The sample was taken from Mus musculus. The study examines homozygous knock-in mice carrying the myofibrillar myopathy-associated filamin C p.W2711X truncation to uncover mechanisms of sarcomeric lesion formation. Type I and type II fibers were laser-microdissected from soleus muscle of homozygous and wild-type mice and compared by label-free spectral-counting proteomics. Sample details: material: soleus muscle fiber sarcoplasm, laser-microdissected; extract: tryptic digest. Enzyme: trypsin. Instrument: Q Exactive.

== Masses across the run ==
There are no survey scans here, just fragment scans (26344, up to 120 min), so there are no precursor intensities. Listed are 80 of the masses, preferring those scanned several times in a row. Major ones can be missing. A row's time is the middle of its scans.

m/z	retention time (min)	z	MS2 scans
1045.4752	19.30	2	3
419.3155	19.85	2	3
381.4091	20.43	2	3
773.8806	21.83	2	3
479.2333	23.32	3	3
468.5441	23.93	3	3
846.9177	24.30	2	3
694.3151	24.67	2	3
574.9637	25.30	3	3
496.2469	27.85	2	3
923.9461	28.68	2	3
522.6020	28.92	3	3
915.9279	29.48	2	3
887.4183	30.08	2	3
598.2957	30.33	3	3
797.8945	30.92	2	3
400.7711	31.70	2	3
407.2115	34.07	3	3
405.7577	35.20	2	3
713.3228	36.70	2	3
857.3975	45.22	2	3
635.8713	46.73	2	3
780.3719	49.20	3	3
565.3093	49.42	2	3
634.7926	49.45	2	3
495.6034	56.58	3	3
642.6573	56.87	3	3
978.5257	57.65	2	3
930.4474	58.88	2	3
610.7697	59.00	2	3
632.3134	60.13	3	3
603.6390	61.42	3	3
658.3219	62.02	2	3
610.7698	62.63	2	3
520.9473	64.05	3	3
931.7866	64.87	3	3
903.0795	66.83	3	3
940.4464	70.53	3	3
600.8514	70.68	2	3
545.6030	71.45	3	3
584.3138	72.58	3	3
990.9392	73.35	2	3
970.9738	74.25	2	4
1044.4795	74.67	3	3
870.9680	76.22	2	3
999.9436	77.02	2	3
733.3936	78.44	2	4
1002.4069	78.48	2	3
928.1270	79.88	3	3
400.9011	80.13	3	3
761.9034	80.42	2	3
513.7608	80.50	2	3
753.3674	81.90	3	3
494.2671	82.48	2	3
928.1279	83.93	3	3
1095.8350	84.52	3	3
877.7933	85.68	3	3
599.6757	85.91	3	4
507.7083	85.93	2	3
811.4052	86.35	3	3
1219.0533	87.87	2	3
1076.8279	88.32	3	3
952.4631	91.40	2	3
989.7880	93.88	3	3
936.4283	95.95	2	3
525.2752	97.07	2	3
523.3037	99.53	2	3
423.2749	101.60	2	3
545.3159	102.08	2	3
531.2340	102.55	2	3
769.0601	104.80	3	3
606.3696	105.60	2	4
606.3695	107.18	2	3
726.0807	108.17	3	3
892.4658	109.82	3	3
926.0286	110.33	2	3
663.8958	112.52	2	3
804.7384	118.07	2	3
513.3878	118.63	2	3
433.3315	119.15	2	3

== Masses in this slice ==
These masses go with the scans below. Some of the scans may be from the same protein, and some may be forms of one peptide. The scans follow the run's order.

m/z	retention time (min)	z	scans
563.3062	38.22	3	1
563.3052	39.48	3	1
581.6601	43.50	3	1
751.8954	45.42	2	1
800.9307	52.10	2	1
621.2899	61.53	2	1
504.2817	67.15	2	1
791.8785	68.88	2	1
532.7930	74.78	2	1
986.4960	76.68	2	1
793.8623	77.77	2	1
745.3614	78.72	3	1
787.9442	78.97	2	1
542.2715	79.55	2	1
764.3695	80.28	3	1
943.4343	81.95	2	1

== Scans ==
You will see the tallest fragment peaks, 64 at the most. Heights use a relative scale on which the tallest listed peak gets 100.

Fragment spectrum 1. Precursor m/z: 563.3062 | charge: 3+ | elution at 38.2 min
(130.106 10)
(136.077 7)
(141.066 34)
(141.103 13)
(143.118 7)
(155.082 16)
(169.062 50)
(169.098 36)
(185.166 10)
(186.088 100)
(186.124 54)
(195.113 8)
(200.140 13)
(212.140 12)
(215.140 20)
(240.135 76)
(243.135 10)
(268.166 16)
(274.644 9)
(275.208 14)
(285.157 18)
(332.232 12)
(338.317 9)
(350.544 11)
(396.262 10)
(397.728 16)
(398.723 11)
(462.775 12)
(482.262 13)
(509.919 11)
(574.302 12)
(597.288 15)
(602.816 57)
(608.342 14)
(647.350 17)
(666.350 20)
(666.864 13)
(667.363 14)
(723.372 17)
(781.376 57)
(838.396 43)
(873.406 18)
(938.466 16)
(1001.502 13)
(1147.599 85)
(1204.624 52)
Ions assigned: 169.062 b2-NH3 | 186.088 b2 | 186.124 y1-H2O | 268.166 internal-PGL | 285.157 b3 | 332.232 y2 | 396.262 internal-VAKP | 482.262 internal-PGLVD | 597.288 internal-PGLVDD | 602.816 y10++ | 608.342 y4 | 666.864 y11++ | 667.363 y11++ isotope | 723.372 y5 | 838.396 y6 | 1204.624 y10
Candidate: ANVAKPGLVDDFEKK[+57.0215] (prob. 35%); else ANVAKPGLVDDFE[+57.0215]KK (prob. 30%); else ANVAKPGLVDDFEK[+57.0215]K (prob. 10%); else another sequence or form (prob. 25%)

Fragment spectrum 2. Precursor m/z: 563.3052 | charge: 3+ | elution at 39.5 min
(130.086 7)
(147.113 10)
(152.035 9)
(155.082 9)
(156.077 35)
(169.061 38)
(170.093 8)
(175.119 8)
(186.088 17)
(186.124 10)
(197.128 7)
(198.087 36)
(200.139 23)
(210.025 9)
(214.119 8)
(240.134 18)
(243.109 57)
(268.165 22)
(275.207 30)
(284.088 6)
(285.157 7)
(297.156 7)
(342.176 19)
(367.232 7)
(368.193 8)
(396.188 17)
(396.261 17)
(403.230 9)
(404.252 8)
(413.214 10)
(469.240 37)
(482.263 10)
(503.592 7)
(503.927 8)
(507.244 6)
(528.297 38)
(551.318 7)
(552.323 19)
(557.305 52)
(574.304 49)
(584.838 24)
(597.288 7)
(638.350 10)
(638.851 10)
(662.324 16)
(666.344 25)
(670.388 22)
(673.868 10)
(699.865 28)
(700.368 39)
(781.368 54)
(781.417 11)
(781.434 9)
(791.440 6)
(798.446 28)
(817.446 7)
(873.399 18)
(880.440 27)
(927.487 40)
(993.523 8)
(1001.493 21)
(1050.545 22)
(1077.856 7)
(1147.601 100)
Ions assigned: 130.086 y1-NH3 | 147.113 y1 | 155.082 internal-PG | 186.124 internal-NV-CO | 200.139 internal-AK | 214.119 internal-NV | 243.109 b2 | 268.165 internal-PGL | 275.207 y2 | 285.157 internal-NVA | 342.176 b3 | 367.232 internal-PGLV | 396.188 b4-NH3 | 396.261 internal-VAKP | 404.252 y3 | 413.214 b4 | 482.263 internal-PGLVD | 551.318 y4 | 557.305 parent-H2O+++ | 574.304 y10++ | 597.288 internal-PGLVDD | 666.344 y5 | 673.868 y12++ | 781.368 y6 | 791.440 b8-NH3 | 880.440 y7 | 993.523 y8 | 1050.545 y9 | 1147.601 y10
Candidate: [+57.0215]-ANVAKPGLVDDFEKK (prob. 70%); else another sequence or form (prob. 30%)

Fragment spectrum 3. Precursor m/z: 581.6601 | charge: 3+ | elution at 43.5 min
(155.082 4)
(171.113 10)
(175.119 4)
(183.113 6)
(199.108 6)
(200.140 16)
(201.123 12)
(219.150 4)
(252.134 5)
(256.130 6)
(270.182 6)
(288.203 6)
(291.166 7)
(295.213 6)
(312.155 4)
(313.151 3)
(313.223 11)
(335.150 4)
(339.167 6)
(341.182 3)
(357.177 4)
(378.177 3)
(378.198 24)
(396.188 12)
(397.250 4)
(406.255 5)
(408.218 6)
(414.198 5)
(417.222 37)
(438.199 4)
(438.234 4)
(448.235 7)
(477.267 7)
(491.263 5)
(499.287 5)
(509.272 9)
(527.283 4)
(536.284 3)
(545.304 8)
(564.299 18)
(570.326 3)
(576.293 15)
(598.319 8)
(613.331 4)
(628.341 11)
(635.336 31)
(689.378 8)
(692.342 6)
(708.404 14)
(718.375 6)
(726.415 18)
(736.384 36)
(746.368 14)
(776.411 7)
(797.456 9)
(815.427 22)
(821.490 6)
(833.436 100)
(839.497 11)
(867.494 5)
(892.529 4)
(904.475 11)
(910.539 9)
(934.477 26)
Ions assigned: 155.082 internal-PG | 171.113 internal-PT-CO | 183.113 b2-NH3 | 199.108 internal-PT | 200.140 b2 | 256.130 internal-PGT | 291.166 y3 | 295.213 b3-H2O | 313.151 internal-PGTG | 313.223 b3 | 341.182 internal-APTA | 357.177 internal-PTAS | 378.198 y4 | 408.218 y9-H2O++ | 414.198 internal-PGTGT | 417.222 y9++ | 477.267 y5 | 527.283 internal-PGTGTL | 564.299 y6 | 635.336 y7 | 708.404 b8-H2O | 718.375 y8-H2O | 726.415 b8 | 736.384 y8 | 815.427 y9-H2O | 821.490 b9-H2O | 833.436 y9 | 839.497 b9 | 892.529 b10-H2O | 904.475 y10 | 910.539 b10
Candidate: AKIPGTGTLAPTASVSGSK (prob. 99%)
Likely co-fragmented peptide: EVTGSIQLC[+57.0215]R, charge 2, m/z 581.80; its peaks: 175.119 y1 | 335.150 y2 | 448.235 y3 | 576.293 y4 | 689.378 y5 | 776.411 y6 | 934.477 y8

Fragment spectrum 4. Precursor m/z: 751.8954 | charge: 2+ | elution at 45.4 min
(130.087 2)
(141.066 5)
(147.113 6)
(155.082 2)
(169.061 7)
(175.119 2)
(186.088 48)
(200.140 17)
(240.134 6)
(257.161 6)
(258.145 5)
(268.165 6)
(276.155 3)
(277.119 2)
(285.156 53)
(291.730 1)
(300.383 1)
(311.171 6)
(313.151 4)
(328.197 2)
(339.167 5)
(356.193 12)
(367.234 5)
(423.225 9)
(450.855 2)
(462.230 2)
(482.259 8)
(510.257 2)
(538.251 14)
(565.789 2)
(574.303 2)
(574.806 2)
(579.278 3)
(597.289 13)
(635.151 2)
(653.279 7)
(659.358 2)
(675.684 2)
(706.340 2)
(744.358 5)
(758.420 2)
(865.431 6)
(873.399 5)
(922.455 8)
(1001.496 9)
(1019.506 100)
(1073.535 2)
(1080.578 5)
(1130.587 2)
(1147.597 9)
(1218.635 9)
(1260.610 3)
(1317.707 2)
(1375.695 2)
Ions assigned: 130.087 y1-NH3 | 147.113 y1 | 155.082 internal-PG | 169.061 b2-NH3 | 186.088 b2 | 200.140 internal-AK | 257.161 a3 | 258.145 y2-H2O | 268.165 internal-PGL | 276.155 y2 | 277.119 internal-FE | 285.156 b3 | 311.171 b7-NH3++ | 328.197 a4 | 339.167 b4-NH3 | 356.193 b4 | 367.234 internal-PGLV | 423.225 y3 | 482.259 internal-PGLVD | 510.257 y9++ | 538.251 y4 | 565.789 y10-NH3++ | 574.303 y10++ | 574.806 y10++ isotope | 597.289 internal-PGLVDD | 653.279 y5 | 659.358 y12++ | 865.431 y7 | 922.455 y8 | 1001.496 y9-H2O | 1019.506 y9 | 1080.578 b11 | 1147.597 y10 | 1218.635 y11 | 1317.707 y12
Candidate: ANVAKPGLVDDFEK (prob. 99%)

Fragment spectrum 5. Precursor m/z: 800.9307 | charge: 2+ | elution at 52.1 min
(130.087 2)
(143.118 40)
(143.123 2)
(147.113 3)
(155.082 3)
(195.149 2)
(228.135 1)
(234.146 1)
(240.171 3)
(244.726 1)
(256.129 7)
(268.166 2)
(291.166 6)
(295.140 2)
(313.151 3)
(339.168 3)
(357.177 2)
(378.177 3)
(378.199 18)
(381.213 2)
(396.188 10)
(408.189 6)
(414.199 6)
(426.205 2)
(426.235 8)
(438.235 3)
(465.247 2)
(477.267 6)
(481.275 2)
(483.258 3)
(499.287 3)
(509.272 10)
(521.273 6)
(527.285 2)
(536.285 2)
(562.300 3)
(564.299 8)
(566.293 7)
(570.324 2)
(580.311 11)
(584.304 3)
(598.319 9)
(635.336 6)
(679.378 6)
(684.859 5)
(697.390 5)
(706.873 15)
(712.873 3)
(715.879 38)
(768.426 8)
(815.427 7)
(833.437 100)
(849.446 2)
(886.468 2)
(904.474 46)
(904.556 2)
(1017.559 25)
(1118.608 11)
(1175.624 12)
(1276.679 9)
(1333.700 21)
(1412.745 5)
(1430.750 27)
Relative to scan 3, the neutral mass is about 142.11 Da lighter. Shared peaks include scan 3's y3, y4, y5, y6, y7, y9 and y10. Moved by the same mass: that scan's b8 to 584.304 (b6 here), b9 to 697.390 (b7 here), b10 to 768.426 (b8 here).
Ions assigned: 130.087 y1-NH3 | 143.118 a1 | 147.113 y1 | 155.082 internal-PG | 234.146 y2 | 240.171 a2 | 256.129 internal-PGT | 268.166 b2 | 291.166 y3 | 313.151 internal-PGTG | 357.177 internal-PTAS | 378.199 y4 | 414.199 internal-PGTGT | 426.235 b4 | 465.247 b5-H2O | 477.267 y5 | 483.258 b5 | 527.285 internal-PGTGTL | 564.299 y6 | 566.293 b6-H2O | 584.304 b6 | 635.336 y7 | 679.378 b7-H2O | 697.390 b7 | 706.873 y16-H2O++ | 715.879 y16++ | 768.426 b8 | 815.427 y9-H2O | 833.437 y9 | 886.468 y10-H2O | 904.474 y10 | 1017.559 y11 | 1118.608 y12 | 1175.624 y13 | 1276.679 y14 | 1333.700 y15 | 1412.745 y16-H2O | 1430.750 y16
Candidate: [+57.0215]-IPGTGTLAPTASVSGSK (prob. 85%); else another sequence or form (prob. 15%)

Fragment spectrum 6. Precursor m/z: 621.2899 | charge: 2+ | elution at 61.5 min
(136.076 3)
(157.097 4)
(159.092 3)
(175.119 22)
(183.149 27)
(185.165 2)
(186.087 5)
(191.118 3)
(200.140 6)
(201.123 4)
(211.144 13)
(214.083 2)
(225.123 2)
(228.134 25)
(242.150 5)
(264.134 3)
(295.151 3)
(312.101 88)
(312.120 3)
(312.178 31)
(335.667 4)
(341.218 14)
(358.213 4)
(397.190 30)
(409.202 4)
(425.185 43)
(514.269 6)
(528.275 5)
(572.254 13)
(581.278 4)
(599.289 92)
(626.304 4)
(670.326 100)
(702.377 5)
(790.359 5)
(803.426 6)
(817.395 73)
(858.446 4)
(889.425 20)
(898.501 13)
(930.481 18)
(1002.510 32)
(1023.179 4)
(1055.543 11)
Ions assigned: 175.119 y1 | 183.149 internal-PL-CO | 211.144 internal-PL | 295.151 y2-NH3 | 312.101 b3 | 312.178 y2 | 335.667 y6++ | 358.213 internal-PLF | 397.190 a4 | 409.202 y7++ | 425.185 b4 | 514.269 y9++ | 572.254 b5 | 581.278 y5-H2O | 599.289 y5 | 670.326 y6 | 817.395 y7 | 930.481 y8
Candidate: C[+39.9949]APLFAGTEHR (prob. 75%); else another sequence or form (prob. 25%)

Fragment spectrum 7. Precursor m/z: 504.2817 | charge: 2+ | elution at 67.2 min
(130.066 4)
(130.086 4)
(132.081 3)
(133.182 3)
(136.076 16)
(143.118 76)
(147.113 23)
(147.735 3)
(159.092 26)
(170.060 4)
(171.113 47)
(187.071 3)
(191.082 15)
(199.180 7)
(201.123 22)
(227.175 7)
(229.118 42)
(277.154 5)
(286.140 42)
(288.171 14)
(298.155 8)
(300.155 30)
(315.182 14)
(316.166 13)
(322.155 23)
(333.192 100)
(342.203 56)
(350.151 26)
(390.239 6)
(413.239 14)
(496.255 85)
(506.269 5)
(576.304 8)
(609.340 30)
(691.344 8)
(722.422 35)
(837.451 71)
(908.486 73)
Ions assigned: 130.086 y1-NH3 | 136.076 imm. Y | 143.118 a2 | 147.113 y1 | 159.092 imm. W | 171.113 b2 | 187.071 internal-AD | 199.180 internal-LL-CO | 201.123 internal-DL-CO | 227.175 internal-LL | 229.118 internal-DL | 277.154 internal-LY | 286.140 b3 | 300.155 internal-ADL | 315.182 y2-H2O | 316.166 y2-NH3 | 322.155 internal-YW-CO | 333.192 y2 | 342.203 internal-DLL | 350.151 internal-YW | 390.239 internal-LLY | 413.239 internal-ADLL | 496.255 y3 | 609.340 y4 | 722.422 y5 | 837.451 y6 | 908.486 y7
Candidate: VADLLYWK (prob. 99%)

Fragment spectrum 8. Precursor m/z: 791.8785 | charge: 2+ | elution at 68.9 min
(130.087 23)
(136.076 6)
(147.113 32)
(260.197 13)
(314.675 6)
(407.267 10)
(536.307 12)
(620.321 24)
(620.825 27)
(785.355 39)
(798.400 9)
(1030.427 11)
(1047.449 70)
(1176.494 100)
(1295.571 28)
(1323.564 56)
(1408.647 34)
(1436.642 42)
Ions assigned: 130.087 y1-NH3 | 147.113 y1 | 260.197 y2 | 407.267 y3 | 536.307 y4 | 620.321 y10++ | 620.825 y10++ isotope | 785.355 b7 | 798.400 y6 | 1030.427 b9-NH3 | 1047.449 b9 | 1176.494 b10 | 1295.571 a11 | 1323.564 b11 | 1408.647 a12 | 1436.642 b12
Candidate: NNDGRIDFDEFLK (prob. 99%)

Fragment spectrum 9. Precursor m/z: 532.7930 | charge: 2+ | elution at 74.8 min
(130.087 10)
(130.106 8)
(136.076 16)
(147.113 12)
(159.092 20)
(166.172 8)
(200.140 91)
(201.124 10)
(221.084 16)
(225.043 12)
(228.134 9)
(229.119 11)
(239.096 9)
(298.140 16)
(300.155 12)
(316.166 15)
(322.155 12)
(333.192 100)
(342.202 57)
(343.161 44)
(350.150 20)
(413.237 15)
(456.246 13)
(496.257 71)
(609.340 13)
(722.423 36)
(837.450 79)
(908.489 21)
Against scan 7, this peptide measures about 57.02 Da heavier. Recurring here: that scan's y1, y2, y3, y4, y5, y6 and y7. Shifted by that mass: scan 7's b2 to 228.134, b3 to 343.161.
Ions assigned: 130.087 y1-NH3 | 136.076 imm. Y | 147.113 y1 | 159.092 imm. W | 200.140 a2 | 201.124 internal-DL-CO | 228.134 b2 | 229.119 internal-DL | 300.155 internal-ADL | 316.166 y2-NH3 | 322.155 internal-YW-CO | 333.192 y2 | 342.202 internal-DLL | 343.161 b3 | 350.150 internal-YW | 413.237 internal-ADLL | 456.246 b4 | 496.257 y3 | 609.340 y4 | 722.423 y5 | 837.450 y6 | 908.489 y7
Candidate: [+57.0215]-VADLLYWK (prob. 90%)

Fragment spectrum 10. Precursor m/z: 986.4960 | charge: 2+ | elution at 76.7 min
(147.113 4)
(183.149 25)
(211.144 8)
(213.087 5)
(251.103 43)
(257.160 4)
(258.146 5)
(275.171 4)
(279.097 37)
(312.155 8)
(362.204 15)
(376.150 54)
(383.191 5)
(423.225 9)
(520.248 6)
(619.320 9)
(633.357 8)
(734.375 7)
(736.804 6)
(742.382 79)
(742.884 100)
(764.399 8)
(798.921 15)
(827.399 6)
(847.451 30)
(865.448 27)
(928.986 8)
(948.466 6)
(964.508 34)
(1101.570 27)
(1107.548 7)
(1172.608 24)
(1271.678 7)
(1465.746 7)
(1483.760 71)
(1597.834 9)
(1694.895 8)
Ions assigned: 147.113 y1 | 183.149 internal-PL-CO | 211.144 internal-PL | 213.087 internal-PD | 251.103 a2 | 257.160 y2-H2O | 258.146 y2-NH3 | 275.171 y2 | 279.097 b2 | 312.155 internal-PDV | 362.204 y3 | 376.150 b3 | 383.191 internal-PDVA | 423.225 internal-PLPD | 520.248 internal-PDVAH | 619.320 internal-PDVAHV | 633.357 y6 | 742.382 y14++ | 742.884 y14++ isotope | 764.399 y7 | 798.921 y15++ | 847.451 y16++ | 865.448 y8 | 928.986 y17++ | 964.508 y9 | 1101.570 y10 | 1107.548 b10 | 1172.608 y11 | 1271.678 y12 | 1465.746 y14-H2O | 1483.760 y14
Candidate: DYPLPDVAHVTMLSASQK (prob. 99%)

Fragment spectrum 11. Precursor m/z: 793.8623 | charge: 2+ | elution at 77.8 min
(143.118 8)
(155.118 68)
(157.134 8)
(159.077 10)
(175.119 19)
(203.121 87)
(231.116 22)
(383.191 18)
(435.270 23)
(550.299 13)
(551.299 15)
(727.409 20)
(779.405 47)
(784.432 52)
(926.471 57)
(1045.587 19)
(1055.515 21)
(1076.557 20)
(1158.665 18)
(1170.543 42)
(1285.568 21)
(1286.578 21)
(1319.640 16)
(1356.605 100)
Ions assigned: 175.119 y1 | 203.121 a2 | 231.116 b2 | 435.270 y3 | 550.299 y4 | 779.405 y6 | 926.471 y7 | 1055.515 y8 | 1170.543 y9 | 1285.568 y10 | 1286.578 y10 isotope | 1356.605 y11
Candidate: VMADDEFTQDLFR (prob. 99%)

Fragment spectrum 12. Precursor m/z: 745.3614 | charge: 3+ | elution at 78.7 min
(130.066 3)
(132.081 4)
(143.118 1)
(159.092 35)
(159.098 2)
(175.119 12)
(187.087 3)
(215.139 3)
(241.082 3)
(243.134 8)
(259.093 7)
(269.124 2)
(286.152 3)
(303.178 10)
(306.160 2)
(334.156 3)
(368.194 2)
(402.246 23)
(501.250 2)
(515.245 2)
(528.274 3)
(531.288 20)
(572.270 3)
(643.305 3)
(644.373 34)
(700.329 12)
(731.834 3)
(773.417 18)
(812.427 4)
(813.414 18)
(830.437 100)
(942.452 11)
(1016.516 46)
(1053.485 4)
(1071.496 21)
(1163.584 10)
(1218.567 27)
Ions assigned: 159.092 imm. W | 175.119 y1 | 215.139 internal-LE-CO | 241.082 internal-EE-H2O | 243.134 internal-LE | 259.093 internal-EE | 286.152 y2-NH3 | 303.178 y2 | 306.160 internal-FW-CO | 334.156 internal-FW | 402.246 y3 | 515.245 b5 | 531.288 y4 | 572.270 b6 | 643.305 b7 | 644.373 y5 | 700.329 b8 | 773.417 y6 | 812.427 y7-H2O | 813.414 b9 | 830.437 y7 | 942.452 b10 | 1016.516 y8 | 1053.485 y19++ | 1071.496 b11 | 1163.584 y9 | 1218.567 b12
Candidate: KEEAGGAGLEEFWGELEVQR (prob. 99%)

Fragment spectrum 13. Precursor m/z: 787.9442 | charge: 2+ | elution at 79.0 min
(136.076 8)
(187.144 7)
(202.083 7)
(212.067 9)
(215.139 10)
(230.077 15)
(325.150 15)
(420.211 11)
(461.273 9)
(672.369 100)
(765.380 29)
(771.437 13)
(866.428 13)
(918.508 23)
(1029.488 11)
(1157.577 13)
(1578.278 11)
Ions assigned: 187.144 a2 | 215.139 b2 | 461.273 y4 | 672.369 y6 | 771.437 y7 | 918.508 y8
Candidate: LTLDTIFVPNTGK[+27.9949]K (prob. 35%); else another sequence or form (prob. 65%)

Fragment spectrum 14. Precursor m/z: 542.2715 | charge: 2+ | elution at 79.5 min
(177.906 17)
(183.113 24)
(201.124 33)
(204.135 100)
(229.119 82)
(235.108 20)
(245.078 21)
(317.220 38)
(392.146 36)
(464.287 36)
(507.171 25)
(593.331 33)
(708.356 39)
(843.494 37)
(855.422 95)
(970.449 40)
Ions assigned: none
Candidate: no confident match

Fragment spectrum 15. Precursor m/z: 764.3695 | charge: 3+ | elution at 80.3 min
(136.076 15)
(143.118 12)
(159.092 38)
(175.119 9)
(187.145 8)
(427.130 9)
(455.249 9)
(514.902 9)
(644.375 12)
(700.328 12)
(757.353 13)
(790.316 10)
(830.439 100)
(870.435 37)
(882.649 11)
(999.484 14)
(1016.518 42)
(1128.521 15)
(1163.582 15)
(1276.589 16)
Ions assigned: none
Candidate: unknown

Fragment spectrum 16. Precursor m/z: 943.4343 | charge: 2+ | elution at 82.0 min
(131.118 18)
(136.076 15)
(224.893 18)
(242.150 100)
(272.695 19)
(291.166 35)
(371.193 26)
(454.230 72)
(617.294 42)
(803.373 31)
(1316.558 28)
Ions assigned: 136.076 imm. Y | 242.150 b2 | 291.166 y3 | 371.193 b3 | 454.230 y4 | 617.294 y5 | 803.373 y6
Candidate: LQESISDFYWYYSGK (prob. 90%)

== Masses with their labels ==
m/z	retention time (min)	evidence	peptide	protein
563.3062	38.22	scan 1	ANVAKPGLVDDFEKK[+57.0215] (only a guess)	Atp5pd, if the peptide is right
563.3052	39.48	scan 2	[+57.0215]-ANVAKPGLVDDFEKK (uncertain)	Atp5pd, if the peptide is right
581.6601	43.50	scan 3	AKIPGTGTLAPTASVSGSK	Rtn2
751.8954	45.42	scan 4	ANVAKPGLVDDFEK	Atp5pd
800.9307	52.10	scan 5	[+57.0215]-IPGTGTLAPTASVSGSK	Rtn2
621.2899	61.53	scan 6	C[+39.9949]APLFAGTEHR (uncertain)	Ryr1, if the peptide is right
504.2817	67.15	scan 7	VADLLYWK	Rtn2
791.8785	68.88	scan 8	NNDGRIDFDEFLK	Tnnc2
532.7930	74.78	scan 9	[+57.0215]-VADLLYWK	Rtn2
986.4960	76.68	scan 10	DYPLPDVAHVTMLSASQK	Cox4i1
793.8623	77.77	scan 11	VMADDEFTQDLFR	Ryr1
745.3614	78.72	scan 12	KEEAGGAGLEEFWGELEVQR	Ryr1
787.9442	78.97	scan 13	LTLDTIFVPNTGK[+27.9949]K (only a guess)	Vdac3, if the peptide is right
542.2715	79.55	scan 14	no label	-
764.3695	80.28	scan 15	no label	-
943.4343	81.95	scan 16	LQESISDFYWYYSGK	Ryr1 (or a close relative)

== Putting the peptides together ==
- Scans 3, 5, 7 and 9: 3 peptides of Reticulon-2 (Rtn2, O70622). These scans cover residues 272-279 and 449-467 of its 471 residues.
- Scans 11, 12 and 16: 3 peptides of Ryanodine receptor 1 (Ryr1, E9PZQ0). These scans cover residues 3877-3889, 3929-3943 and 4527-4546 of its 5035 residues. 1 of the peptides could also come from a close relative. Scan 6 may belong here too.